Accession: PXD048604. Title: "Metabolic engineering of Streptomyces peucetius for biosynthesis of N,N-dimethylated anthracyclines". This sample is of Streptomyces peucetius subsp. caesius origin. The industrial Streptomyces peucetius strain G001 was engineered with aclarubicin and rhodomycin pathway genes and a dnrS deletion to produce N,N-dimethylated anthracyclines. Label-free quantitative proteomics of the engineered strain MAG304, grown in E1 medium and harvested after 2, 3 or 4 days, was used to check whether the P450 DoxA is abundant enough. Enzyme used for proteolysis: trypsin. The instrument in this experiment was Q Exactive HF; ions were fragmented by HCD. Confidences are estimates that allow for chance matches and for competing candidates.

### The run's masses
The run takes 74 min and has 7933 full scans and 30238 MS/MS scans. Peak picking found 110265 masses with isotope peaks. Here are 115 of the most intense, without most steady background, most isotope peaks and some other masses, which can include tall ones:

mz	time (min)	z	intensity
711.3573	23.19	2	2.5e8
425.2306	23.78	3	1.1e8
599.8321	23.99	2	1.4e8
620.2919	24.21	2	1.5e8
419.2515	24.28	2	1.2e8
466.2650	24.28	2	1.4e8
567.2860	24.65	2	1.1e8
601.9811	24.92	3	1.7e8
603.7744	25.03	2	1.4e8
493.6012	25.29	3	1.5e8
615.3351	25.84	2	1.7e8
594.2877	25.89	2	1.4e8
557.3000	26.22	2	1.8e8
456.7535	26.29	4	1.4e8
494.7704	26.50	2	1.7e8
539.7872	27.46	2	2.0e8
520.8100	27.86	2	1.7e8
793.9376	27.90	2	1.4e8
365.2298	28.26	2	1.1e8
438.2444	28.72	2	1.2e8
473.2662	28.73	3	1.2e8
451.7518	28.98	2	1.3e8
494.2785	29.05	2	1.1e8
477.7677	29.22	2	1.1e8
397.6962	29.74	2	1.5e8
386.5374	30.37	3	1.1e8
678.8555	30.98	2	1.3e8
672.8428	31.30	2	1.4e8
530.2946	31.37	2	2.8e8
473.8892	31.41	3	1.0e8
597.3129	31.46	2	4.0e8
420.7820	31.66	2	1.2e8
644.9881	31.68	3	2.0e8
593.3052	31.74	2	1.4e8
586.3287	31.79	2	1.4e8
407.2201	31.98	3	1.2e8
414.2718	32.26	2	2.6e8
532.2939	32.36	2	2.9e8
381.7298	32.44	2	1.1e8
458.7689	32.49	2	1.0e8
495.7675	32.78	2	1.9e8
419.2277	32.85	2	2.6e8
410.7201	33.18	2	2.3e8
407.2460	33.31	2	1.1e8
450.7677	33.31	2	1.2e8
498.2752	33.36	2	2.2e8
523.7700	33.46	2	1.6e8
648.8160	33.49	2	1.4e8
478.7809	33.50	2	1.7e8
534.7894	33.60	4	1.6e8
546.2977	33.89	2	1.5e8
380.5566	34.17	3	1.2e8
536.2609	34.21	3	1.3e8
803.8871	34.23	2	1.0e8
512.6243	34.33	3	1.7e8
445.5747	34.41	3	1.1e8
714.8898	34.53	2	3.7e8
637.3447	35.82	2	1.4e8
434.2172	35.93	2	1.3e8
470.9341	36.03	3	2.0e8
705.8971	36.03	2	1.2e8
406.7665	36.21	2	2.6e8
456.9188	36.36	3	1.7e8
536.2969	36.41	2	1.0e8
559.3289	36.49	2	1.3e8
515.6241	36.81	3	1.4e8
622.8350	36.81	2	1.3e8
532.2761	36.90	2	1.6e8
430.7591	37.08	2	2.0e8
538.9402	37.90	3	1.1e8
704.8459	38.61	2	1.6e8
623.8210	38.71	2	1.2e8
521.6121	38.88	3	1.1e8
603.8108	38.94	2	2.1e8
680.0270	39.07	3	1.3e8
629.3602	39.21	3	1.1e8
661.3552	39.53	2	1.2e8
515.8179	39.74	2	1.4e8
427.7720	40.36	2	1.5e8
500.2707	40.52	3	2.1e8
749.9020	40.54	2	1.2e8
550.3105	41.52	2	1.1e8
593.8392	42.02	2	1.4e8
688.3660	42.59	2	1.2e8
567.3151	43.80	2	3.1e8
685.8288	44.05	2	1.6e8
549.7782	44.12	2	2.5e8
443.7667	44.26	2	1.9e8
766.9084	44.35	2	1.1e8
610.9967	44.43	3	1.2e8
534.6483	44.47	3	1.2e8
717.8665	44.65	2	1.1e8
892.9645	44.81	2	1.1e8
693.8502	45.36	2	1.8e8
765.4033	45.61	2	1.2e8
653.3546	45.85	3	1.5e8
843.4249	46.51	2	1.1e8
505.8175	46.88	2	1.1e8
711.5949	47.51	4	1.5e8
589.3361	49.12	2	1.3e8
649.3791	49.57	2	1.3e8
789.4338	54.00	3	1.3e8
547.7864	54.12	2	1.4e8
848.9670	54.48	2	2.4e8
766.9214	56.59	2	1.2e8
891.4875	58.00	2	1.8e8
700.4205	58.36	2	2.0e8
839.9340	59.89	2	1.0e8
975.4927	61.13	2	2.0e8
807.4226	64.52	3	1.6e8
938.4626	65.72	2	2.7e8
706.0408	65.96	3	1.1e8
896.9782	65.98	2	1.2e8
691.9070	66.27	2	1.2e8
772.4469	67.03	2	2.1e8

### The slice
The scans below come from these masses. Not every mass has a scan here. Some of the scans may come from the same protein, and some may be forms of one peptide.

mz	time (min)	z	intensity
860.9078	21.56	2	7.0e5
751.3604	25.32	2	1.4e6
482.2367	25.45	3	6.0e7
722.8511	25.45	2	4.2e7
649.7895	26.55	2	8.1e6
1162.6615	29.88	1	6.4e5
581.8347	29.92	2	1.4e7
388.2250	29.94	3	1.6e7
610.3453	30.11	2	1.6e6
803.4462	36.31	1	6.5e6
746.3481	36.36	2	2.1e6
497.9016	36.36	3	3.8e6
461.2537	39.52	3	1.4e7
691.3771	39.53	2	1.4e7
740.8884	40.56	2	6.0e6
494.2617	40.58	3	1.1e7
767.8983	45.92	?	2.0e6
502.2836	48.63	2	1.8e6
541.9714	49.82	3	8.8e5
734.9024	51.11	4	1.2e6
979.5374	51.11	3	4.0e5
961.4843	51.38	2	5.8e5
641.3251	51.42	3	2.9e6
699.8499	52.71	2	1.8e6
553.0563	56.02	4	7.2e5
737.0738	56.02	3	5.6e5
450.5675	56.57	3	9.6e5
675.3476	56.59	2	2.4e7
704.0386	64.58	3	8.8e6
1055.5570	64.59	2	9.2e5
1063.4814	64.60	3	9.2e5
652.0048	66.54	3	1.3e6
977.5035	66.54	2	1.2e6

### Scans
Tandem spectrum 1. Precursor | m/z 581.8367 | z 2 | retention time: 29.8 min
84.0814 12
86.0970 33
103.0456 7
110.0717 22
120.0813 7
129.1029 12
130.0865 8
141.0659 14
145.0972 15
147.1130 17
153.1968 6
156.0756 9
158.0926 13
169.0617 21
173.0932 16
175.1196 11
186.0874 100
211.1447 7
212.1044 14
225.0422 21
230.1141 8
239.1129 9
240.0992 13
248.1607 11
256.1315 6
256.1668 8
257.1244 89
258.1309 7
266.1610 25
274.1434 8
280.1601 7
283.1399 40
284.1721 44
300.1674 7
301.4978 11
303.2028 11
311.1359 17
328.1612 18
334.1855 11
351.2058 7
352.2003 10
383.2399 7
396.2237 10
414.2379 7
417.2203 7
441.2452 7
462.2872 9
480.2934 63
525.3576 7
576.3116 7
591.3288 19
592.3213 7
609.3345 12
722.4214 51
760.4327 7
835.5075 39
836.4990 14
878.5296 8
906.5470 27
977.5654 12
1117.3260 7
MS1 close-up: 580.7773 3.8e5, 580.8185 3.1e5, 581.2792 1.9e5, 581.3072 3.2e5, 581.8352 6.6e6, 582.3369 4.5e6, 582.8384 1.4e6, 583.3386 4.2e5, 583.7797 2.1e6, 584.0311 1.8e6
Rank 1: ANAALLEPVHK
Probability correct: 99%
From: Aldo/keto reductase (OGH68_10775, A0ABY6I4U2)
Fragment annotation: 84.0814 -> imm(K-NH3) | 86.0970 -> imm(L/I) | 110.0717 -> imm(H) | 129.1029 -> y1-H2O | 130.0865 -> y1-NH3 | 147.1130 -> y1 | 158.0926 -> a2 | 169.0617 -> b2-NH3 | 186.0874 -> b2 | 239.1129 -> b3-H2O | 240.0992 -> b3-NH3 | 256.1668 -> int(AAL) | 257.1244 -> b3 | 266.1610 -> y2-H2O | 284.1721 -> y2 | 300.1674 -> a4 | 311.1359 -> b4-NH3 | 328.1612 -> b4 | 334.1855 -> int(PVH) | 383.2399 -> y3 | 441.2452 -> b5 | 480.2934 -> y4 | 591.3288 -> y5-H2O | 609.3345 -> y5 | 722.4214 -> y6 | 835.5075 -> y7 | 906.5470 -> y8

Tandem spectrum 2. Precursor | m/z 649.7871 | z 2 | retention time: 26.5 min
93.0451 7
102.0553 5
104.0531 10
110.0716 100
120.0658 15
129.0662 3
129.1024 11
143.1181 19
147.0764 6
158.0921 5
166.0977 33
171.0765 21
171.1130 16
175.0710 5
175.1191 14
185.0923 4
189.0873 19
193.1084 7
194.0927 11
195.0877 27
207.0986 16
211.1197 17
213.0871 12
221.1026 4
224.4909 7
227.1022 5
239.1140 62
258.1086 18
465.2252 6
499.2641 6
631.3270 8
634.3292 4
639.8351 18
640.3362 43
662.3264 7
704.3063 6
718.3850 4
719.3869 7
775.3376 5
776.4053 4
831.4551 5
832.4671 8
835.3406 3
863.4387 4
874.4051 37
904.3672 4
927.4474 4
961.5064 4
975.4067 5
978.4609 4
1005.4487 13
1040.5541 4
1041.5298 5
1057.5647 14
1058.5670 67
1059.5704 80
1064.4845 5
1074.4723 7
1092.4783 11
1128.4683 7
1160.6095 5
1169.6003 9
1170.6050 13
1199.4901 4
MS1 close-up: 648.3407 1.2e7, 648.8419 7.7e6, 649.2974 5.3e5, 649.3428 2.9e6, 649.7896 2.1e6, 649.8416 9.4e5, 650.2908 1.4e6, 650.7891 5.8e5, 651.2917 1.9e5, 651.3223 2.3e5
Rank 1: VAGDRYPDMSST
Probability correct: 99%
From: Aldo/keto reductase (OGH68_10775, A0ABY6I4U2)
Fragment annotation: 102.0553 -> y1-H2O | 104.0531 -> imm(M) | 120.0658 -> y1 | 143.1181 -> a2 | 171.1130 -> b2 | 189.0873 -> y2-H2O | 207.0986 -> y2 | 499.2641 -> b5 | 634.3292 -> a6 | 662.3264 -> b6 | 874.4051 -> b8 | 1005.4487 -> b9 | 1064.4845 -> a10 | 1074.4723 -> b10-H2O | 1092.4783 -> b10 | 1128.4683 -> y10 | 1199.4901 -> y11

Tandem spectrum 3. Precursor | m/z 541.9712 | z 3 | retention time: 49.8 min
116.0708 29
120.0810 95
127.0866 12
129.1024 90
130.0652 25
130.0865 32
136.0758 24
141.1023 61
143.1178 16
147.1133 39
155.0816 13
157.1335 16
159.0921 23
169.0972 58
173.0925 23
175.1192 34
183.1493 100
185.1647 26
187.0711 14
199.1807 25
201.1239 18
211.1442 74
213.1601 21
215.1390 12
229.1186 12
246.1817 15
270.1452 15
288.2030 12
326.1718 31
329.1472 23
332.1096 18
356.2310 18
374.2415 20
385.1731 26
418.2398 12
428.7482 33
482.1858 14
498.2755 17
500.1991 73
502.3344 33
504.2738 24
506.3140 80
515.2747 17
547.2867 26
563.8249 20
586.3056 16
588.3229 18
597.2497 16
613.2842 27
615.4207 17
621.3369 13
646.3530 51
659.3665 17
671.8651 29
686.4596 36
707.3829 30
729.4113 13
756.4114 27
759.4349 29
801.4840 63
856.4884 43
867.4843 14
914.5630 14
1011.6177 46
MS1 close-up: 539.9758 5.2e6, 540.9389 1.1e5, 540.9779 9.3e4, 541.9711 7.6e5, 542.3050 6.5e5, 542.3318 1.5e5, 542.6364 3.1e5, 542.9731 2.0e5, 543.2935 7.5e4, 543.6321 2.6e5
Rank 1: unassigned

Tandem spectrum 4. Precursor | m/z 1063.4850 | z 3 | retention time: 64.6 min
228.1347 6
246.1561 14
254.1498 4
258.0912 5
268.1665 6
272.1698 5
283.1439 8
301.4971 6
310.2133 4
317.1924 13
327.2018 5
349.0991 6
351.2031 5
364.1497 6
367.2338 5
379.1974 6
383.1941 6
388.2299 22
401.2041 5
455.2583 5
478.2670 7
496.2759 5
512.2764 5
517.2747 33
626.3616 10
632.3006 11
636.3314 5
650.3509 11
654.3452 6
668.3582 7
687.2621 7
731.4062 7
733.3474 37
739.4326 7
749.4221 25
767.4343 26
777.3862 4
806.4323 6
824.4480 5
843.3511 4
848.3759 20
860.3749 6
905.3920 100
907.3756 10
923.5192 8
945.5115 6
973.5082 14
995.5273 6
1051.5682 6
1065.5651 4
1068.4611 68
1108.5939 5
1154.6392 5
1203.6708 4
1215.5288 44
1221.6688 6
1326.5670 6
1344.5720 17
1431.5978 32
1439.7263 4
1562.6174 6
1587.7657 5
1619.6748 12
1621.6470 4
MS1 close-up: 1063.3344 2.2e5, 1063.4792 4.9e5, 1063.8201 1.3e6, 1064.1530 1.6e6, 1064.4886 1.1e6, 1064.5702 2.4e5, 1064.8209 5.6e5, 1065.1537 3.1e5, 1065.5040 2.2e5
Rank 1: LGTEGPLVGVQGLGC(+57.02)MGMSEFYGDTDEAAAR
Probability correct: 99%
From: Aldo/keto reductase (OGH68_10775, A0ABY6I4U2)
Fragment annotation: 228.1347 -> int(VQ) | 246.1561 -> y2 | 254.1498 -> b3-H2O | 268.1665 -> int(GPL) | 310.2133 -> int(PLV) | 317.1924 -> y3 | 349.0991 -> int(GC(+57.02)M) | 364.1497 -> int(SEF) | 367.2338 -> int(GPLV) | 383.1941 -> b4-H2O | 388.2299 -> y4 | 401.2041 -> b4 | 517.2747 -> y5 | 632.3006 -> y6 | 650.3509 -> b7-H2O | 668.3582 -> b7 | 733.3474 -> y7 | 739.4326 -> a8 | 749.4221 -> b8-H2O | 767.4343 -> b8 | 806.4323 -> b9-H2O | 824.4480 -> b9 | 848.3759 -> y8 | 905.3920 -> y9 | 923.5192 -> b10 | 1051.5682 -> b11 | 1068.4611 -> y10 | 1108.5939 -> b12 | 1203.6708 -> b13-H2O | 1215.5288 -> y11 | 1221.6688 -> b13 | 1326.5670 -> y12-H2O | 1344.5720 -> y12 | 1431.5978 -> y13 | 1562.6174 -> y14 | 1619.6748 -> y15

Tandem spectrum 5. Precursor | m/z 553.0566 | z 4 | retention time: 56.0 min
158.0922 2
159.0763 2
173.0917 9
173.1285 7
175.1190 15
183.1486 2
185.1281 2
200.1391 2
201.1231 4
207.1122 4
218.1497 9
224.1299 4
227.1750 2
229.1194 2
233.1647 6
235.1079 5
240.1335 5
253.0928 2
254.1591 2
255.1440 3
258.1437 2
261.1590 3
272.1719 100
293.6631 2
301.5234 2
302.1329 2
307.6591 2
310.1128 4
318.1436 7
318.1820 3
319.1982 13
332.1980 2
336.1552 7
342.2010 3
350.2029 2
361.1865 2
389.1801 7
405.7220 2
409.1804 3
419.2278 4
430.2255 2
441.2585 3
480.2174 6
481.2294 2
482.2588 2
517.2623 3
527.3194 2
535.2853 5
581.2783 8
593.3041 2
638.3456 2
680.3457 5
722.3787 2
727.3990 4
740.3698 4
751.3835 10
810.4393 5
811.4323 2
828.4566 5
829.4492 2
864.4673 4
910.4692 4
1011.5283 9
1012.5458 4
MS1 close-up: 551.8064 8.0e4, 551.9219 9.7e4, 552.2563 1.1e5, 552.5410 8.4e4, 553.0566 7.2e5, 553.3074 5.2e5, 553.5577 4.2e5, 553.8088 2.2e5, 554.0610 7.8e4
Rank 1: TAEKSPLTVTGLFIAVGHDPR
Probability correct: 99%
Fragment annotation: 158.0922 -> y1-NH3 | 159.0763 -> int(TG) | 173.0917 -> b2 | 173.1285 -> int(TV-CO) | 175.1190 -> y1 | 185.1281 -> int(IA) | 201.1231 -> int(TV) | 233.1647 -> int(LF-CO) | 240.1335 -> int(EK-H2O) | 253.0928 -> int(HD) | 254.1591 -> y2-H2O | 255.1440 -> y2-NH3 | 258.1437 -> int(EK) | 261.1590 -> int(LF) | 272.1719 -> y2 | 302.1329 -> b3 | 307.6591 -> b6^2 | 310.1128 -> int(GHD) | 318.1820 -> int(GLF) | 332.1980 -> int(FIA) | 405.7220 -> b8-H2O^2 | 409.1804 -> int(VGHD) | 419.2278 -> int(TGLF) | 430.2255 -> b4 | 517.2623 -> b5 | 581.2783 -> y5 | 680.3457 -> y6 | 727.3990 -> b7 | 751.3835 -> y7 | 810.4393 -> b8-H2O | 828.4566 -> b8 | 864.4673 -> y8 | 1011.5283 -> y9

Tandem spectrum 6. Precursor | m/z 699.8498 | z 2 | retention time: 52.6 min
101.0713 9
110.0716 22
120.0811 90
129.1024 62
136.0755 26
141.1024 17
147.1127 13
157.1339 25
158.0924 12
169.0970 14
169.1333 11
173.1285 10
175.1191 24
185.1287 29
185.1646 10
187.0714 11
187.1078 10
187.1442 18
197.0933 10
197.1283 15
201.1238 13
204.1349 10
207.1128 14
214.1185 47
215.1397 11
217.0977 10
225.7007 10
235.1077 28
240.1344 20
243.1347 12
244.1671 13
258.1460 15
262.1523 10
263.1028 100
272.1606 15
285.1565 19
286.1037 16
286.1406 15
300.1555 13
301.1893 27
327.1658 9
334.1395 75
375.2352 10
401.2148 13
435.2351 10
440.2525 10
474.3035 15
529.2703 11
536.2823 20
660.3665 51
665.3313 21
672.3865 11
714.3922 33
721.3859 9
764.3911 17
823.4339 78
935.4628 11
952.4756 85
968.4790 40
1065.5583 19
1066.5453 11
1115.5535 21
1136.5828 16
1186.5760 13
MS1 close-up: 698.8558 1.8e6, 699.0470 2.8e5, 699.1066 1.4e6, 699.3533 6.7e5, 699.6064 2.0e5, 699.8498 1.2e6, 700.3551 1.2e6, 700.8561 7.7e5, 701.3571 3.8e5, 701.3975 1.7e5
Rank 1: FDALEYGEVLSR
Probability correct: 99%
From: Uridylate kinase (pyrH, A0ABY6ICE9)
Fragment annotation: 120.0811 -> imm(F) | 136.0755 -> imm(Y) | 157.1339 -> int(AL-CO) | 158.0924 -> y1-NH3 | 173.1285 -> int(LS-CO) | 175.1191 -> y1 | 185.1287 -> int(AL) | 187.0714 -> int(DA) | 201.1238 -> int(LS) | 215.1397 -> int(LE-CO) | 235.1077 -> a2 | 243.1347 -> int(LE) | 262.1523 -> y2 | 263.1028 -> b2 | 286.1406 -> int(GEV) | 300.1555 -> int(DAL) | 334.1395 -> b3 | 375.2352 -> y3 | 474.3035 -> y4 | 660.3665 -> y6 | 823.4339 -> y7 | 952.4756 -> y8 | 1065.5583 -> y9
Probably mixed in: VNAFGFVETPYR (2+, m/z 700.36): 214.1185 -> b2 | 285.1565 -> b3 | 435.2351 -> y3 | 536.2823 -> y4 | 764.3911 -> y6 | 968.4790 -> y8 | 1115.5535 -> y9

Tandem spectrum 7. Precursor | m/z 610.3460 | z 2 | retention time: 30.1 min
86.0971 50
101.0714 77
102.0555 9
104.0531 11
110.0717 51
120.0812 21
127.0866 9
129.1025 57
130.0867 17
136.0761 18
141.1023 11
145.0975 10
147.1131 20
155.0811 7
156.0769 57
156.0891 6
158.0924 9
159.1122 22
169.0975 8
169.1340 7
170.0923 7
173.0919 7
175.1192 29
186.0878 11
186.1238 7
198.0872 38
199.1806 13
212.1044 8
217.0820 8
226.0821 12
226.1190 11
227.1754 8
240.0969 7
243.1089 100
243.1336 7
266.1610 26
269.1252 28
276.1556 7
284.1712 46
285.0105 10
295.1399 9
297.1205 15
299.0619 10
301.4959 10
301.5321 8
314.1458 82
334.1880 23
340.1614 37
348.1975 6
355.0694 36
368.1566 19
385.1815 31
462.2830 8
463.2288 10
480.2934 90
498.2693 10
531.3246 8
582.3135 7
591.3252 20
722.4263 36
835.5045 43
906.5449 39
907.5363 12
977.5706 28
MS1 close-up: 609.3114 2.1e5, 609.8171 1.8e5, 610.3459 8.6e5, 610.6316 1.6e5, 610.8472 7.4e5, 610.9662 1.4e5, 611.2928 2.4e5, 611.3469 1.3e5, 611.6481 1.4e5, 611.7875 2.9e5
Relative to scan 1, this peptide measures about 57.02 Da heavier. Shared peaks include that scan's y1, y2, y4, y6, y7 and y8. Moved by the same mass: scan 1's b2 to 243.1089, b3 to 314.1458, b4 to 385.1815, b5 to 498.2693.
Rank 1: (+57.02)-ANAALLEPVHK
Probability correct: 60%
From: Aldo/keto reductase (OGH68_10775, A0ABY6I4U2), if the peptide is right
Fragment annotation: 86.0971 -> imm(L/I) | 101.0714 -> a1 | 102.0555 -> imm(E) | 110.0717 -> imm(H) | 129.1025 -> y1-H2O | 130.0867 -> y1-NH3 | 147.1131 -> y1 | 158.0924 -> int(NA-CO) | 186.0878 -> int(NA) | 199.1806 -> int(LL-CO) | 226.0821 -> b2-NH3 | 227.1754 -> int(LL) | 243.1089 -> b2 | 243.1336 -> int(LE) | 266.1610 -> y2-H2O | 284.1712 -> y2 | 297.1205 -> b3-NH3 | 314.1458 -> b3 | 334.1880 -> int(PVH) | 368.1566 -> b4-NH3 | 385.1815 -> b4 | 462.2830 -> y4-H2O | 463.2288 -> int(EPVH) | 480.2934 -> y4 | 498.2693 -> b5 | 591.3252 -> y5-H2O | 722.4263 -> y6 | 835.5045 -> y7 | 906.5449 -> y8 | 977.5706 -> y9

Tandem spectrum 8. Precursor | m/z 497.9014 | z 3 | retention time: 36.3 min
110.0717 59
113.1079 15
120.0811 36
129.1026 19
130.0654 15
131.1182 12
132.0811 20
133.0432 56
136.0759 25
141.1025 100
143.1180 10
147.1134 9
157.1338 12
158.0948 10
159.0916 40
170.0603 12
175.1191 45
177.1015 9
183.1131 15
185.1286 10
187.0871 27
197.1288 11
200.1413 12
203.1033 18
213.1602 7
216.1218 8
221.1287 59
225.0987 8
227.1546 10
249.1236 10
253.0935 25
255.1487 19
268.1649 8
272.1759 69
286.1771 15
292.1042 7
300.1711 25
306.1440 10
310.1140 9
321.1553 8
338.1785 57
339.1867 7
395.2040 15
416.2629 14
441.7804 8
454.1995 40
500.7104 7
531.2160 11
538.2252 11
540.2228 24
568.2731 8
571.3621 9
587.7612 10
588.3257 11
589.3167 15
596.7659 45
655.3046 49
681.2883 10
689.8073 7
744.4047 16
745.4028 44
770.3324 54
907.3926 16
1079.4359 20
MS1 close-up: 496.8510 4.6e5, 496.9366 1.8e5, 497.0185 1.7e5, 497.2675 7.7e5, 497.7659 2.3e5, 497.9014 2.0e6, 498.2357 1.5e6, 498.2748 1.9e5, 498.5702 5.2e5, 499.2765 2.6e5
Rank 1: LWLGDHDSTEYR
Probability correct: 99%
Fragment annotation: 110.0717 -> imm(H) | 136.0759 -> imm(Y) | 158.0948 -> y1-NH3 | 159.0916 -> imm(W) | 175.1191 -> y1 | 225.0987 -> int(DH-CO) | 253.0935 -> int(DH) | 272.1759 -> a2 | 300.1711 -> b2 | 310.1140 -> int(GDH) | 321.1553 -> y2-NH3 | 338.1785 -> y2 | 454.1995 -> y7^2 | 531.2160 -> y9-H2O^2 | 540.2228 -> y9^2 | 568.2731 -> y4 | 587.7612 -> y10-H2O^2 | 596.7659 -> y10^2 | 655.3046 -> y5 | 681.2883 -> y11-NH3^2 | 689.8073 -> y11^2 | 770.3324 -> y6 | 907.3926 -> y7 | 1079.4359 -> y9

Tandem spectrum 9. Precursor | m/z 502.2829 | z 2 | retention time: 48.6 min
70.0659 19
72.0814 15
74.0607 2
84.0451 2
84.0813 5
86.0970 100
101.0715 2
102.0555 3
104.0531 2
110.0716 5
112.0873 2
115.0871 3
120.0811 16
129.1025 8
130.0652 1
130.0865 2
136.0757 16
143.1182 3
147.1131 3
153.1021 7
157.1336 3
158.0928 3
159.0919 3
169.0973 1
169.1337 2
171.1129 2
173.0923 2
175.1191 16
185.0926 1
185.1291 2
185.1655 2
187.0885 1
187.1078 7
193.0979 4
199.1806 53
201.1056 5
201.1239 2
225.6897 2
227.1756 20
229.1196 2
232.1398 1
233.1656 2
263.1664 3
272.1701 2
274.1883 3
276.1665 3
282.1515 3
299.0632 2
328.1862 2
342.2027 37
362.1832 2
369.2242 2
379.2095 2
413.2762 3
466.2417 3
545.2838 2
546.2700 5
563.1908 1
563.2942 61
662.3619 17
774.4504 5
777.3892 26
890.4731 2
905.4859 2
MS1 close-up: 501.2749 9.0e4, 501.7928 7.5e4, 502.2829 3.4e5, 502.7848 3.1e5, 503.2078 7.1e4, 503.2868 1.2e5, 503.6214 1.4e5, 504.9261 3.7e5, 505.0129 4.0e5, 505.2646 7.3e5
Rank 1: LLDVPSFGR
Probability correct: 99%
Fragment annotation: 70.0659 -> imm(P) | 72.0814 -> imm(V) | 86.0970 -> imm(L/I) | 112.0873 -> imm(R-NH3) | 120.0811 -> imm(F) | 158.0928 -> y1-NH3 | 175.1191 -> y1 | 185.0926 -> int(PS) | 199.1806 -> a2 | 201.1239 -> int(LD-CO) | 227.1756 -> b2 | 229.1196 -> int(LD) | 232.1398 -> y2 | 282.1515 -> y5^2 | 328.1862 -> int(LDV) | 342.2027 -> b3 | 362.1832 -> y3-NH3 | 379.2095 -> y3 | 466.2417 -> y4 | 545.2838 -> y5-H2O | 546.2700 -> y5-NH3 | 563.2942 -> y5 | 662.3619 -> y6 | 777.3892 -> y7 | 890.4731 -> y8

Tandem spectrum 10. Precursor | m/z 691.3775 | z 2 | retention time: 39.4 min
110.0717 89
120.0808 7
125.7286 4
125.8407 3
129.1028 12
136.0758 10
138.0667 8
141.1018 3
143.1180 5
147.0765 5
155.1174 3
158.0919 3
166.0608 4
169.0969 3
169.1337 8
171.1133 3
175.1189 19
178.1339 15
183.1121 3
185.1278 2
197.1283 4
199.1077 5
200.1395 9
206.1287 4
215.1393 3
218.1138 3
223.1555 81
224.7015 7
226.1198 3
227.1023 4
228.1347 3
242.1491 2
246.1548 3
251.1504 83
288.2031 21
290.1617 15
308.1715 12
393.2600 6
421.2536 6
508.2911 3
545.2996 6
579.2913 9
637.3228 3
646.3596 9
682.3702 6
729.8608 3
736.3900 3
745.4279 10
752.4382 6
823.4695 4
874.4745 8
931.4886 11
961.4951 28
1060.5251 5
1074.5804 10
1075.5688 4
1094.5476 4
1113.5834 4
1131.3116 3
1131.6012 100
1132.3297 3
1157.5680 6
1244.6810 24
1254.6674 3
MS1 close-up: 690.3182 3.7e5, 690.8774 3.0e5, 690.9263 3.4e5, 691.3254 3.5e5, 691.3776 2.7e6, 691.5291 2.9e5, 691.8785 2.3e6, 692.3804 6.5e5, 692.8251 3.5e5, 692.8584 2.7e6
Rank 1: HLGLSEVTGAELR
Probability correct: 99%
From: Aldo/keto reductase (OGH68_10775, A0ABY6I4U2)
Fragment annotation: 110.0717 -> imm(H) | 143.1180 -> int(LG-CO) | 158.0919 -> y1-NH3 | 171.1133 -> int(LG) | 175.1189 -> y1 | 223.1555 -> a2 | 251.1504 -> b2 | 288.2031 -> y2 | 290.1617 -> b3-H2O | 308.1715 -> b3 | 393.2600 -> a4 | 421.2536 -> b4 | 508.2911 -> b5 | 545.2996 -> y5 | 637.3228 -> b6 | 646.3596 -> y6 | 682.3702 -> parent-H2O^2 | 736.3900 -> b7 | 745.4279 -> y7 | 874.4745 -> y8 | 961.4951 -> y9 | 1074.5804 -> y10 | 1094.5476 -> b11 | 1113.5834 -> y11-H2O | 1131.6012 -> y11 | 1244.6810 -> y12

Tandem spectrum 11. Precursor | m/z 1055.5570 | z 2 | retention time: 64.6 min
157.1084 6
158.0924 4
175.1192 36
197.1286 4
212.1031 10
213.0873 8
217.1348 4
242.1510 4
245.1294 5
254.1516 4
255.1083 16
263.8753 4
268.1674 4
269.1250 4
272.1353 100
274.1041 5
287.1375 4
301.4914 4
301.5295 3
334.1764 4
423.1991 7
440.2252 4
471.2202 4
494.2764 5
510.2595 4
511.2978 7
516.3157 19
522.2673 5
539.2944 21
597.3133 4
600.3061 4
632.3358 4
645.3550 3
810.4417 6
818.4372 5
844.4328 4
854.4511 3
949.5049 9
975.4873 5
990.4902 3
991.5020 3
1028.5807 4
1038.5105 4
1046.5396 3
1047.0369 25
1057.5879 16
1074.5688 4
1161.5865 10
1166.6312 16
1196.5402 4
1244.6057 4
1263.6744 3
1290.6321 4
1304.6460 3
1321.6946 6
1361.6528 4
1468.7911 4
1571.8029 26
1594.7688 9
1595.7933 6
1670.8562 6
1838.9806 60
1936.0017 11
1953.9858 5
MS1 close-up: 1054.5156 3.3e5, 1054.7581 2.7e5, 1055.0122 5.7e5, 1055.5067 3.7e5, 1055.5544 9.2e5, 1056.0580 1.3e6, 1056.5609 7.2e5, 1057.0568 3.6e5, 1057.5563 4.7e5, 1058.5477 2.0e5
Rank 1: RDPAVPLAESVGAMAELVER
Probability correct: 99%
From: Aldo/keto reductase (OGH68_10775, A0ABY6I4U2)
Fragment annotation: 157.1084 -> y1-H2O | 158.0924 -> y1-NH3 | 175.1192 -> y1 | 197.1286 -> int(VP) | 213.0873 -> int(DP) | 255.1083 -> b2-NH3 | 268.1674 -> int(PAV) | 272.1353 -> b2 | 287.1375 -> y2-NH3 | 423.1991 -> b4-NH3 | 440.2252 -> b4 | 510.2595 -> b10-NH3^2 | 511.2978 -> a5 | 516.3157 -> y4 | 522.2673 -> b5-NH3 | 539.2944 -> b5 | 632.3358 -> b13^2 | 645.3550 -> y5 | 854.4511 -> b17^2 | 949.5049 -> b9 | 975.4873 -> y9 | 1046.5396 -> parent-H2O^2 | 1047.0369 -> parent-NH3^2 | 1074.5688 -> y10 | 1161.5865 -> y11 | 1263.6744 -> b13 | 1290.6321 -> y12 | 1361.6528 -> y13 | 1571.8029 -> y15 | 1594.7688 -> b16 | 1670.8562 -> y16 | 1838.9806 -> y18 | 1936.0017 -> b19 | 1953.9858 -> y19

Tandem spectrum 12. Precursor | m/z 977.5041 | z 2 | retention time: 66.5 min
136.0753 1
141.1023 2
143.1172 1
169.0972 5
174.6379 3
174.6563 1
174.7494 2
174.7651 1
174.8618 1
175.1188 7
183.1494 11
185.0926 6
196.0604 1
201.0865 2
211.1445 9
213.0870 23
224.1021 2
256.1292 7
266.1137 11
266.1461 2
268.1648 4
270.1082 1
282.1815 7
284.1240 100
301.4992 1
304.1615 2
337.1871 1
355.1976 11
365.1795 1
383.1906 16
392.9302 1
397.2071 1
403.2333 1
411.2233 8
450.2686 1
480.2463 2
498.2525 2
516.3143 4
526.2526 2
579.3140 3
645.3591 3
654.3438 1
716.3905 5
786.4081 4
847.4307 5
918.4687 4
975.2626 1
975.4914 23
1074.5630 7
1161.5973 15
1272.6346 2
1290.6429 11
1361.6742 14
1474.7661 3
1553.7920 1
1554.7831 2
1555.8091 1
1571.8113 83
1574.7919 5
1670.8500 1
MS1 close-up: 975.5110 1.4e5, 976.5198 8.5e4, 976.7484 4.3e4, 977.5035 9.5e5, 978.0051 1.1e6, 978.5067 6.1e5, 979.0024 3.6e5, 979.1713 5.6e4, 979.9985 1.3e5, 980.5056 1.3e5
Relative to scan 11, this peptide measures about 156.11 Da lighter. Recurring here: that scan's y4, y5, y9, y10, y11, y12, y13 and y15. Shifted by that mass: scan 11's b4 to 284.1240 (b3 here), b5 to 383.1906 (b4 here).
Rank 1: DPAVPLAESVGAMAELVER
Probability correct: 99%
From: Aldo/keto reductase (OGH68_10775, A0ABY6I4U2)
Fragment annotation: 141.1023 -> int(PA-CO) | 169.0972 -> int(PA) | 175.1188 -> y1 | 183.1494 -> int(PL-CO) | 185.0926 -> a2 | 201.0865 -> int(AE) | 211.1445 -> int(PL) | 213.0870 -> b2 | 256.1292 -> a3 | 266.1137 -> b3-H2O | 268.1648 -> int(PAV) | 282.1815 -> int(PLA) | 284.1240 -> b3 | 304.1615 -> y2 | 355.1976 -> a4 | 365.1795 -> b4-H2O | 383.1906 -> b4 | 403.2333 -> y3 | 411.2233 -> int(PLAE) | 480.2463 -> b5 | 498.2525 -> int(PLAES) | 516.3143 -> y4 | 645.3591 -> y5 | 716.3905 -> y6 | 786.4081 -> y15^2 | 847.4307 -> y7 | 918.4687 -> y8 | 975.4914 -> y9 | 1074.5630 -> y10 | 1161.5973 -> y11 | 1272.6346 -> y12-H2O | 1290.6429 -> y12 | 1361.6742 -> y13 | 1474.7661 -> y14 | 1553.7920 -> y15-H2O | 1554.7831 -> y15-NH3 | 1571.8113 -> y15

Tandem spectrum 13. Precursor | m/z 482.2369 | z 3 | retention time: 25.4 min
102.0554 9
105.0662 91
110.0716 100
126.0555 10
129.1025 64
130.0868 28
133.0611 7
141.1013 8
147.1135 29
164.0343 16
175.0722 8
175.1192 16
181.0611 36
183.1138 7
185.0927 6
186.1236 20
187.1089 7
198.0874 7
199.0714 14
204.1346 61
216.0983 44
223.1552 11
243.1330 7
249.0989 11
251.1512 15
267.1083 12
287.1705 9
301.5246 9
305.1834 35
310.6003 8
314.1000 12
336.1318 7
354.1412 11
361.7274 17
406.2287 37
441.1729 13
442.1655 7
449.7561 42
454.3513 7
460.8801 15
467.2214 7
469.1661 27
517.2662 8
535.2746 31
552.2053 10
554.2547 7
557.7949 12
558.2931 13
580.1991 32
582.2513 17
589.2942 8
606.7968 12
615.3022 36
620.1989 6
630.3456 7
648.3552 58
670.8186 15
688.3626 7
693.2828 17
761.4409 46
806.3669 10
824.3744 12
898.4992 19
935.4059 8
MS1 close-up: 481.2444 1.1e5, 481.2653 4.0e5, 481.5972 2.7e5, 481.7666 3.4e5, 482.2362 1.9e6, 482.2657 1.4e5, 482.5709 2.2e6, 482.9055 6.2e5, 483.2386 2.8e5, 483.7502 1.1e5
Rank 1: SQDSEHLLETTGK
Probability correct: 99%
Fragment annotation: 102.0554 -> imm(E) | 110.0716 -> imm(H) | 129.1025 -> y1-H2O | 130.0868 -> y1-NH3 | 147.1135 -> y1 | 186.1236 -> y2-H2O | 187.1089 -> y2-NH3 | 198.0874 -> b2-H2O | 199.0714 -> b2-NH3 | 204.1346 -> y2 | 216.0983 -> b2 | 223.1552 -> int(HL-CO) | 243.1330 -> int(LE) | 249.0989 -> int(EH-H2O) | 251.1512 -> int(HL) | 267.1083 -> int(EH) | 287.1705 -> y3-H2O | 305.1834 -> y3 | 314.1000 -> b3-NH3 | 336.1318 -> int(SEH-H2O) | 354.1412 -> int(SEH) | 406.2287 -> y4 | 449.7561 -> y8^2 | 469.1661 -> int(DSEH) | 517.2662 -> y5-H2O | 535.2746 -> y5 | 557.7949 -> y10^2 | 558.2931 -> y10^2+i | 606.7968 -> y11-NH3^2 | 615.3022 -> y11^2 | 630.3456 -> y6-H2O | 648.3552 -> y6 | 670.8186 -> y12-NH3^2 | 761.4409 -> y7 | 898.4992 -> y8

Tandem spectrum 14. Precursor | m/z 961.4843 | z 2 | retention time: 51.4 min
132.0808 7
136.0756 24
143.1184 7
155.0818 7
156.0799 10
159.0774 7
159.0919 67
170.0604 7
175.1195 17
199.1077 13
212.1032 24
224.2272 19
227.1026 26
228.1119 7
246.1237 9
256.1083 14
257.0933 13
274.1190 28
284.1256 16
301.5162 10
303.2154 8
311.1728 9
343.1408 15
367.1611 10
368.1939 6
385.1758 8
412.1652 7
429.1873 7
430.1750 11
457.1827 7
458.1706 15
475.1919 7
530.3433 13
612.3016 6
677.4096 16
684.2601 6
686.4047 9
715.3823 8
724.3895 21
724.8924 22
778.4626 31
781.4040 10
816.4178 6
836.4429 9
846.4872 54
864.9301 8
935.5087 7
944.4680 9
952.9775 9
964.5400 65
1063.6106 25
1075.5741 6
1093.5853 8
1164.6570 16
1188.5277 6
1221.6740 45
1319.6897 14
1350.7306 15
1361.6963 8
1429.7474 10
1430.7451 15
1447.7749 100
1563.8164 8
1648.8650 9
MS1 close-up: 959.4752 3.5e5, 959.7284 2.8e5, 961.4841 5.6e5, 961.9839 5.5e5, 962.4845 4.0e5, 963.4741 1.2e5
Rank 1: WSSNPEGTVWTFNLRK
Probability correct: 99%
Fragment annotation: 159.0774 -> int(GT) | 159.0919 -> imm(W) | 199.1077 -> int(PE-CO) | 212.1032 -> int(NP) | 227.1026 -> int(PE) | 246.1237 -> a2 | 256.1083 -> b2-H2O | 274.1190 -> b2 | 284.1256 -> int(PEG) | 303.2154 -> y2 | 343.1408 -> b3-H2O | 385.1758 -> int(PEGT) | 457.1827 -> b4-H2O | 458.1706 -> b4-NH3 | 475.1919 -> b4 | 530.3433 -> y4 | 677.4096 -> y5 | 684.2601 -> b6-NH3 | 715.3823 -> y12-H2O^2 | 724.3895 -> y12^2 | 724.8924 -> y12^2+i | 778.4626 -> y6 | 781.4040 -> y13^2 | 816.4178 -> y14-NH3^2 | 952.9775 -> parent-NH3^2 | 964.5400 -> y7 | 1063.6106 -> y8 | 1164.6570 -> y9 | 1221.6740 -> y10 | 1350.7306 -> y11 | 1429.7474 -> y12-H2O | 1430.7451 -> y12-NH3 | 1447.7749 -> y12 | 1648.8650 -> y14

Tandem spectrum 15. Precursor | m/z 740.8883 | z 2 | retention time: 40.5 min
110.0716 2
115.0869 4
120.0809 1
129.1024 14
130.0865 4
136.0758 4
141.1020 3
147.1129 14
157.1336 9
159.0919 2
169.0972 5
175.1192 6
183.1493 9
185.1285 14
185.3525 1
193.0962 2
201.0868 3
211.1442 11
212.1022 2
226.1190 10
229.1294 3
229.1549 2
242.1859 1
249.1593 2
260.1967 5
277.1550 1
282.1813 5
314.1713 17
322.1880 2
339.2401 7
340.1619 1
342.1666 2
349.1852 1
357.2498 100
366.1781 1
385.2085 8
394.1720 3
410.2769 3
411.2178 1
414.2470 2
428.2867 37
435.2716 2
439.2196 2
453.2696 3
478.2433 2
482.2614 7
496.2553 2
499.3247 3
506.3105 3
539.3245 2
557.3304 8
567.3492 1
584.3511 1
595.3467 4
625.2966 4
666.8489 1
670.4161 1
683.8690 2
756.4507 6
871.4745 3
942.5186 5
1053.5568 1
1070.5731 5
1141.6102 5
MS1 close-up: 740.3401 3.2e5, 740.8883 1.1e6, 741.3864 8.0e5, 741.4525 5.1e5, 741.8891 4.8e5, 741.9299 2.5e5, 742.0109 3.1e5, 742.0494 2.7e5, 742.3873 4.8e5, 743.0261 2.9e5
Rank 1: GGPQAQADHLALFR
Probability correct: 90%
Fragment annotation: 110.0716 -> imm(H) | 120.0809 -> imm(F) | 175.1192 -> y1 | 212.1022 -> b3 | 322.1880 -> y2 | 340.1619 -> b4 | 394.1720 -> b5-NH3 | 435.2716 -> y3 | 506.3105 -> y4 | 683.8690 -> y12^2 | 756.4507 -> y6 | 871.4745 -> y7 | 942.5186 -> y8 | 1053.5568 -> y9-NH3 | 1070.5731 -> y9 | 1141.6102 -> y10

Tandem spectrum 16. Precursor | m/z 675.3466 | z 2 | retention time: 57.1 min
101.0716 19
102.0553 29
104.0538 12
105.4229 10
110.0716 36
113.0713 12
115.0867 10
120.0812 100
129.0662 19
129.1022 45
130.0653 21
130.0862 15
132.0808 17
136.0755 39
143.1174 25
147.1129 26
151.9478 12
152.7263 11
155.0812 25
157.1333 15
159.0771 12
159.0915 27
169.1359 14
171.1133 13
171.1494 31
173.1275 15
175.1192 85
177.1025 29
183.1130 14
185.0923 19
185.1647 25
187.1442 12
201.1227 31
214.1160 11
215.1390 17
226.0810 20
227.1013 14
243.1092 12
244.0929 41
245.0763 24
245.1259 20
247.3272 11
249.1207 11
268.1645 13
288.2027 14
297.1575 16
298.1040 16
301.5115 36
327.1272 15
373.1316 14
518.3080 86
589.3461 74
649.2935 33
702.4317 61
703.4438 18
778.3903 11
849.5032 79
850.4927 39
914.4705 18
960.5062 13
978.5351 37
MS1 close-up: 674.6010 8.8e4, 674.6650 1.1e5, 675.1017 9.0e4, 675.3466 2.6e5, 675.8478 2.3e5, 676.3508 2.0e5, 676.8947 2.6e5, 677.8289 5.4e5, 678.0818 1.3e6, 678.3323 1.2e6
Rank 1: GANEEFLAPFVR
Probability correct: 99%
From: Aldo/keto reductase (OGH68_10775, A0ABY6I4U2)
Fragment annotation: 101.0716 -> a2 | 102.0553 -> imm(E) | 120.0812 -> imm(F) | 129.0662 -> b2 | 175.1192 -> y1 | 226.0810 -> b3-NH3 | 243.1092 -> b3 | 518.3080 -> y4 | 589.3461 -> y5 | 702.4317 -> y6 | 849.5032 -> y7 | 978.5351 -> y8

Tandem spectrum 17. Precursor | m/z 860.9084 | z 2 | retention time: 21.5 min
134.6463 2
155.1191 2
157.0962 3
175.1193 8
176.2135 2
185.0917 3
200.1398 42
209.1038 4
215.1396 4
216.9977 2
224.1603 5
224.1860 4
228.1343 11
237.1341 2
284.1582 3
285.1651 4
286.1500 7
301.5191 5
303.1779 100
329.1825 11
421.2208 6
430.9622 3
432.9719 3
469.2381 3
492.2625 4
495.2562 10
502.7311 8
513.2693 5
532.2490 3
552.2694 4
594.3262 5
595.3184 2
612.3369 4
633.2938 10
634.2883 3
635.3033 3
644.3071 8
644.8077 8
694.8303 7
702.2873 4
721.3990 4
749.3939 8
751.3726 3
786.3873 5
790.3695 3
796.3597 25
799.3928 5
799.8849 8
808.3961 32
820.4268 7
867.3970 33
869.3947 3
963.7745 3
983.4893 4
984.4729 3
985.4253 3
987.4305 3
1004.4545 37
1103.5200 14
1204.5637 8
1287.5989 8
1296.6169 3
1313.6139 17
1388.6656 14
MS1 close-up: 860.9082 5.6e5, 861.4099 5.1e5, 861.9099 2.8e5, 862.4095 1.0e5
Rank 1: no peptide assigned

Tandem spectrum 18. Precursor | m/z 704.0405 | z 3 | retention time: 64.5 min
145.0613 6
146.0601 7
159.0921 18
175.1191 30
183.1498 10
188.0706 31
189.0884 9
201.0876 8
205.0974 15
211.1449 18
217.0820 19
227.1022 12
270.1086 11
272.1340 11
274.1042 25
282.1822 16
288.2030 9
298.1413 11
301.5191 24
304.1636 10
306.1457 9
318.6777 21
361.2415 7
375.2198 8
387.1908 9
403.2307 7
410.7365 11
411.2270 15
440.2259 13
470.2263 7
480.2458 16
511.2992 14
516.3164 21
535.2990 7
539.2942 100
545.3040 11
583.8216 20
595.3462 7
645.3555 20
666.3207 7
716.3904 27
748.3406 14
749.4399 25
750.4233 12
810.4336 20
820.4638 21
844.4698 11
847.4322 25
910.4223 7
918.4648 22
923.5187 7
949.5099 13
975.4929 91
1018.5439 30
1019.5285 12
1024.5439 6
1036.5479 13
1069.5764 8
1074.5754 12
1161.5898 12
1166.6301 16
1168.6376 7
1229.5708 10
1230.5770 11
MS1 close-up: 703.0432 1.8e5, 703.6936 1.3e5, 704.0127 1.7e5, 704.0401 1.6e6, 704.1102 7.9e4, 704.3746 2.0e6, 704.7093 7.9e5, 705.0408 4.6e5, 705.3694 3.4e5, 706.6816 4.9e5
Same neutral mass as scan 11, at another charge and at about the same time. The peaks in common include scan 11's b5, b9, y1, y4, y5, y9, y10 and y11.
Rank 1: RDPAVPLAESVGAMAELVER
Probability correct: 99%
From: Aldo/keto reductase (OGH68_10775, A0ABY6I4U2)
Fragment annotation: 175.1191 -> y1 | 183.1498 -> int(PL-CO) | 189.0884 -> int(ES-CO) | 201.0876 -> int(AE) | 211.1449 -> int(PL) | 217.0820 -> int(ES) | 272.1340 -> b2 | 282.1822 -> int(PLA) | 304.1636 -> y2 | 318.6777 -> b6^2 | 375.2198 -> b7^2 | 387.1908 -> int(AESV) | 403.2307 -> y3 | 410.7365 -> b8^2 | 411.2270 -> int(PLAE) | 440.2259 -> b4 | 511.2992 -> a5 | 516.3164 -> y4 | 539.2942 -> b5 | 645.3555 -> y5 | 716.3904 -> y6 | 749.4399 -> b7 | 820.4638 -> b8 | 847.4322 -> y7 | 918.4648 -> y8 | 949.5099 -> b9 | 975.4929 -> y9 | 1018.5439 -> b10-H2O | 1019.5285 -> b10-NH3 | 1036.5479 -> b10 | 1074.5754 -> y10 | 1161.5898 -> y11

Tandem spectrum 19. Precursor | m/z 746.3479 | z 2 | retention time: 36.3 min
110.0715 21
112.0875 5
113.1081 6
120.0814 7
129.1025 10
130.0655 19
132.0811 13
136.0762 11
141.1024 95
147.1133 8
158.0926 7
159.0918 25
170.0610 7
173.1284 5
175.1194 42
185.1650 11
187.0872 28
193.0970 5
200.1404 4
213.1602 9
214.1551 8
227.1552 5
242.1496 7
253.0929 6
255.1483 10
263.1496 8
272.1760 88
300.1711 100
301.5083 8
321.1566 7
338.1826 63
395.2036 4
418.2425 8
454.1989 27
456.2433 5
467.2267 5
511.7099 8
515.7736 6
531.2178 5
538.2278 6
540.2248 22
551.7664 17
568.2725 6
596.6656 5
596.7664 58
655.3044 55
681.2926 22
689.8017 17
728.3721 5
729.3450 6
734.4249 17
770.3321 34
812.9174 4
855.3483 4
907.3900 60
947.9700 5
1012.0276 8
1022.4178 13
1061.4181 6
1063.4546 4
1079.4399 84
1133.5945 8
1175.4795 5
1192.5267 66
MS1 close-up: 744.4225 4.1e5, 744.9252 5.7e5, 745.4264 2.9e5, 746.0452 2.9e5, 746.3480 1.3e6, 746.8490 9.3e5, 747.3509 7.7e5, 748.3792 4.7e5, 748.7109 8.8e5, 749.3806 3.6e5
Same neutral mass as scan 8, in a different charge state and at about the same time. Shared peaks include scan 8's y5, y6, y7, y7^2, y9, y9^2, y10^2 and y11^2.
Rank 1: LWLGDHDSTEYR
Probability correct: 99%
Fragment annotation: 110.0715 -> imm(H) | 112.0875 -> imm(R-NH3) | 136.0762 -> imm(Y) | 158.0926 -> y1-NH3 | 159.0918 -> imm(W) | 175.1194 -> y1 | 253.0929 -> int(DH) | 272.1760 -> a2 | 300.1711 -> b2 | 321.1566 -> y2-NH3 | 338.1826 -> y2 | 454.1989 -> y7^2 | 467.2267 -> y3 | 511.7099 -> y8^2 | 531.2178 -> y9-H2O^2 | 540.2248 -> y9^2 | 568.2725 -> y4 | 596.7664 -> y10^2 | 655.3044 -> y5 | 681.2926 -> y11-NH3^2 | 689.8017 -> y11^2 | 770.3321 -> y6 | 907.3900 -> y7 | 1022.4178 -> y8 | 1079.4399 -> y9 | 1192.5267 -> y10

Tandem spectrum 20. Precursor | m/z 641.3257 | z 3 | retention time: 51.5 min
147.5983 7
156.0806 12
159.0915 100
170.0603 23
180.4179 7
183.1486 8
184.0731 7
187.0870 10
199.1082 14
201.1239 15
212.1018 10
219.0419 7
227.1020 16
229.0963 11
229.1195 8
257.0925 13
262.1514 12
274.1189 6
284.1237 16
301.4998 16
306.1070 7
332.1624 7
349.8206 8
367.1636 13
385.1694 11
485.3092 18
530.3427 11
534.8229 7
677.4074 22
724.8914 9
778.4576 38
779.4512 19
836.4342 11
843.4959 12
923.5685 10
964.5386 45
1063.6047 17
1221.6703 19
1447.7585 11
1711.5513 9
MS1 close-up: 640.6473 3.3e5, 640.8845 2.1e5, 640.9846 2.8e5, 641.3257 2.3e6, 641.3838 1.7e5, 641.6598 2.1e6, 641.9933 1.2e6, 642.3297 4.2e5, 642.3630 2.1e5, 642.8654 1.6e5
Same neutral mass as scan 14, at another charge and at about the same time. Shared peaks include scan 14's b2, y4, y5, y6, y7, y8, y10 and y12.
Rank 1: WSSNPEGTVWTFNLRK
Probability correct: 99%
Fragment annotation: 159.0915 -> imm(W) | 199.1082 -> int(PE-CO) | 201.1239 -> int(TV) | 212.1018 -> int(NP) | 227.1020 -> int(PE) | 274.1189 -> b2 | 284.1237 -> int(PEG) | 385.1694 -> int(PEGT) | 530.3427 -> y4 | 677.4074 -> y5 | 778.4576 -> y6 | 964.5386 -> y7 | 1063.6047 -> y8 | 1221.6703 -> y10 | 1447.7585 -> y12

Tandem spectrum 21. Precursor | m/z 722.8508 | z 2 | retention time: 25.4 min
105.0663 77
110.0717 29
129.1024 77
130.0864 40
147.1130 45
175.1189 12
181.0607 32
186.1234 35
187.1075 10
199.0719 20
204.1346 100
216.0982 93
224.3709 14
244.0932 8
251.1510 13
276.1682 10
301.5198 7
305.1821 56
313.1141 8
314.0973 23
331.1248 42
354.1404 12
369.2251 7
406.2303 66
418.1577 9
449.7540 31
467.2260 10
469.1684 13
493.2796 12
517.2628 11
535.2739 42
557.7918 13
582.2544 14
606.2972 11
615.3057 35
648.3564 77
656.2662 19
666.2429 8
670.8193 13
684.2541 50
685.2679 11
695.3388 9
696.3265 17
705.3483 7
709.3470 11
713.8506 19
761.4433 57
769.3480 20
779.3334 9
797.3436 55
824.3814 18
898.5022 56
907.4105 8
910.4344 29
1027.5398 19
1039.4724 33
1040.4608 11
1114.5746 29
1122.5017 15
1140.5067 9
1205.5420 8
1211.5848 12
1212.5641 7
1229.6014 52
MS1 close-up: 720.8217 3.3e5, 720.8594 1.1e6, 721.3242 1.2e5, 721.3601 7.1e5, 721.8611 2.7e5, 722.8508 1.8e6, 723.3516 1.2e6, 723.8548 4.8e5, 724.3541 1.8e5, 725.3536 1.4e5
Same neutral mass as scan 13, in a different charge state and at about the same time. Recurring here: that scan's y4, y5, y6, y7, y8, y8^2, y10^2 and y11^2.
Rank 1: SQDSEHLLETTGK
Probability correct: 99%
Fragment annotation: 110.0717 -> imm(H) | 129.1024 -> y1-H2O | 130.0864 -> y1-NH3 | 147.1130 -> y1 | 186.1234 -> y2-H2O | 187.1075 -> y2-NH3 | 199.0719 -> b2-NH3 | 204.1346 -> y2 | 216.0982 -> b2 | 244.0932 -> int(QD) | 251.1510 -> int(HL) | 305.1821 -> y3 | 313.1141 -> b3-H2O | 314.0973 -> b3-NH3 | 331.1248 -> b3 | 354.1404 -> int(SEH) | 406.2303 -> y4 | 418.1577 -> b4 | 449.7540 -> y8^2 | 467.2260 -> int(SEHL) | 469.1684 -> int(DSEH) | 493.2796 -> int(EHLL) | 517.2628 -> y5-H2O | 535.2739 -> y5 | 557.7918 -> y10^2 | 606.2972 -> y11-H2O^2 | 615.3057 -> y11^2 | 648.3564 -> y6 | 656.2662 -> a6 | 666.2429 -> b6-H2O | 670.8193 -> y12-NH3^2 | 684.2541 -> b6 | 713.8506 -> parent-H2O^2 | 761.4433 -> y7 | 769.3480 -> a7 | 779.3334 -> b7-H2O | 797.3436 -> b7 | 898.5022 -> y8 | 910.4344 -> b8 | 1027.5398 -> y9 | 1039.4724 -> b9 | 1114.5746 -> y10 | 1122.5017 -> b10-H2O | 1211.5848 -> y11-H2O | 1229.6014 -> y11

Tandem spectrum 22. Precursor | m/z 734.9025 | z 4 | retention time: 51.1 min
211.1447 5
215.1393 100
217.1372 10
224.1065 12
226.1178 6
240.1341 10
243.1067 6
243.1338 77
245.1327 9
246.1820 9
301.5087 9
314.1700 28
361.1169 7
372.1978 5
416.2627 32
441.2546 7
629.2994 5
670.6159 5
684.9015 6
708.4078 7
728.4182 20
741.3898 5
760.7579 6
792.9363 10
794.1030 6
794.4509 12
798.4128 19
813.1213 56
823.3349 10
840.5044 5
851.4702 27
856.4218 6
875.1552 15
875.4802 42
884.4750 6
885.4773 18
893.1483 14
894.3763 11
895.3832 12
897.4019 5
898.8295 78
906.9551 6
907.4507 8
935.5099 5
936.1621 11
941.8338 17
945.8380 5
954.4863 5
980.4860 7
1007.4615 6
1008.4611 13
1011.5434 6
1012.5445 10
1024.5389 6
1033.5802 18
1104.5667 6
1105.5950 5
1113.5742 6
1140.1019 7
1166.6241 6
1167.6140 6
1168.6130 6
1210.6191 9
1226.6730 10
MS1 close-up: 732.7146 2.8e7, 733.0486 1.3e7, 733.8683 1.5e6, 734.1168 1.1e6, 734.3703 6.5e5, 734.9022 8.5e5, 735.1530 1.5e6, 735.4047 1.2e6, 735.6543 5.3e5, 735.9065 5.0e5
Rank 1: LEAADGTGRPVVSVESLTLRPVSADQLR
Probability correct: 99%
Fragment annotation: 215.1393 -> a2 | 243.1338 -> b2 | 314.1700 -> b3 | 372.1978 -> int(GTGR) | 416.2627 -> y3 | 684.9015 -> y12^2 | 728.4182 -> y13^2 | 741.3898 -> b15^2 | 792.9363 -> y14^2 | 794.1030 -> y22^3 | 813.1213 -> y23^3 | 851.4702 -> y24^3 | 875.1552 -> y25^3 | 885.4773 -> y8 | 898.8295 -> y26^3 | 935.5099 -> y17^2 | 941.8338 -> y27^3 | 1024.5389 -> y9-NH3 | 1033.5802 -> y19^2 | 1166.6241 -> b12
Probably mixed in: AMREGYDAIITAC(+57.02)EALGEGSKPLDHVK (4+, m/z 733.62): 246.1820 -> y2 | 708.4078 -> y6 | 823.3349 -> b7 | 894.3763 -> b8 | 1007.4615 -> b9

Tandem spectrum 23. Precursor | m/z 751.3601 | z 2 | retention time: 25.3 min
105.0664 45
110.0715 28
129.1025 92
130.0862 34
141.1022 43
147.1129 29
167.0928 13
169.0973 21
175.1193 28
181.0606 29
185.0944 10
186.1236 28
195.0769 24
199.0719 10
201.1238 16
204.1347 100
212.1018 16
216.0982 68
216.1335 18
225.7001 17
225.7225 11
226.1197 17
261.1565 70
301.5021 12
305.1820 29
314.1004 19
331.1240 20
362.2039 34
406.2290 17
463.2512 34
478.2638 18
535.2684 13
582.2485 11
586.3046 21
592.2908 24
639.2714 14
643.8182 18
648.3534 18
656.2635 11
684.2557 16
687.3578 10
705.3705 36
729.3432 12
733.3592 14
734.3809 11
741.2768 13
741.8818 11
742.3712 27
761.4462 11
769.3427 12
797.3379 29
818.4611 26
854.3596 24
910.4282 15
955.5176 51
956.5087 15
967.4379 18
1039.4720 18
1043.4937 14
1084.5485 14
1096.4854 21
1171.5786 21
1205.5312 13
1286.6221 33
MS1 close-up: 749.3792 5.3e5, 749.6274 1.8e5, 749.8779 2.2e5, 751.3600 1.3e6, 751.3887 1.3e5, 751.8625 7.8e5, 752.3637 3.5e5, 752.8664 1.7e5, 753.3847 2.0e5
Relative to scan 13, the neutral mass is about 57.02 Da heavier. Recurring here: that scan's b2, y1, y2, y3 and y4. Moved by the same mass, divided by the ion's charge: scan 13's y5 to 592.2908, y6 to 705.3705, y7 to 818.4611, y8 to 955.5176, y8^2 to 478.2638.
Rank 1: SQDSEHLLE(+57.02)TTGK
Probability correct: 55%
Alternatives: SQDSEH(+57.02)LLETTGK (15%)
Fragment annotation under the best match: 110.0715 -> imm(H) | 129.1025 -> y1-H2O | 130.0862 -> y1-NH3 | 147.1129 -> y1 | 186.1236 -> y2-H2O | 199.0719 -> b2-NH3 | 204.1347 -> y2 | 216.0982 -> b2 | 305.1820 -> y3 | 314.1004 -> b3-NH3 | 331.1240 -> b3 | 406.2290 -> y4 | 478.2638 -> y8^2 | 586.3046 -> y10^2 | 592.2908 -> y5 | 643.8182 -> y11^2 | 656.2635 -> a6 | 684.2557 -> b6 | 687.3578 -> y6-H2O | 705.3705 -> y6 | 769.3427 -> a7 | 797.3379 -> b7 | 818.4611 -> y7 | 910.4282 -> b8 | 955.5176 -> y8 | 1084.5485 -> y9 | 1096.4854 -> b9 | 1171.5786 -> y10 | 1286.6221 -> y11

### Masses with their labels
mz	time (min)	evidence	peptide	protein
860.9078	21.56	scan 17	no label	-
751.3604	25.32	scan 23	SQDSEHLLE(+57.02)TTGK (uncertain)	-
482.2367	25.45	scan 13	SQDSEHLLETTGK	-
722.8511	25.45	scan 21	SQDSEHLLETTGK	-
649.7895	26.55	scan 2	VAGDRYPDMSST	Aldo/keto reductase (A0ABY6I4U2)
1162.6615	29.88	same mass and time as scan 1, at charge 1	ANAALLEPVHK	Aldo/keto reductase (A0ABY6I4U2)
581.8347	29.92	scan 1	ANAALLEPVHK	Aldo/keto reductase (A0ABY6I4U2)
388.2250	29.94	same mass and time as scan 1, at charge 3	ANAALLEPVHK	Aldo/keto reductase (A0ABY6I4U2)
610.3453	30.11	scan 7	(+57.02)-ANAALLEPVHK (uncertain)	Aldo/keto reductase (A0ABY6I4U2), if the peptide is right
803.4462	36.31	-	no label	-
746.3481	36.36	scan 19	LWLGDHDSTEYR	-
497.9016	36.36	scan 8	LWLGDHDSTEYR	-
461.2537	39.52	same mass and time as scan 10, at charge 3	HLGLSEVTGAELR	Aldo/keto reductase (A0ABY6I4U2)
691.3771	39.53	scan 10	HLGLSEVTGAELR	Aldo/keto reductase (A0ABY6I4U2)
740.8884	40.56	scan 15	GGPQAQADHLALFR	-
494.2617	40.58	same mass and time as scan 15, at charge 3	GGPQAQADHLALFR	-
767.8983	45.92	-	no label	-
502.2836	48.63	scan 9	LLDVPSFGR	-
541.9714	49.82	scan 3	no label	-
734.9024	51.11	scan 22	LEAADGTGRPVVSVESLTLRPVSADQLR	-
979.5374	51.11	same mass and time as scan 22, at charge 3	LEAADGTGRPVVSVESLTLRPVSADQLR	-
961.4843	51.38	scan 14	WSSNPEGTVWTFNLRK	-
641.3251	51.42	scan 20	WSSNPEGTVWTFNLRK	-
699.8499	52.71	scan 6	FDALEYGEVLSR	pyrH
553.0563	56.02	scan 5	TAEKSPLTVTGLFIAVGHDPR	-
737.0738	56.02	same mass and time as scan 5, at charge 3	TAEKSPLTVTGLFIAVGHDPR	-
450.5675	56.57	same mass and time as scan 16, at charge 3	GANEEFLAPFVR	Aldo/keto reductase (A0ABY6I4U2)
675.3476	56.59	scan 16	GANEEFLAPFVR	Aldo/keto reductase (A0ABY6I4U2)
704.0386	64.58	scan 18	RDPAVPLAESVGAMAELVER	Aldo/keto reductase (A0ABY6I4U2)
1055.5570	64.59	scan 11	RDPAVPLAESVGAMAELVER	Aldo/keto reductase (A0ABY6I4U2)
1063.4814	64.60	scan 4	LGTEGPLVGVQGLGC(+57.02)MGMSEFYGDTDEAAAR	Aldo/keto reductase (A0ABY6I4U2)
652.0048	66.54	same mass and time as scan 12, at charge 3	DPAVPLAESVGAMAELVER	Aldo/keto reductase (A0ABY6I4U2)
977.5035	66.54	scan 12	DPAVPLAESVGAMAELVER	Aldo/keto reductase (A0ABY6I4U2)

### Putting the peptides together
- Scans 1, 2, 4, 10, 11, 12, 16 and 18: 7 peptides of Aldo/keto reductase (OGH68_10775, A0ABY6I4U2). These scans cover residues 11-41, 64-75, 131-150, 155-167, 245-255 and 321-332 of its 337 residues. Scan 7 may belong here too.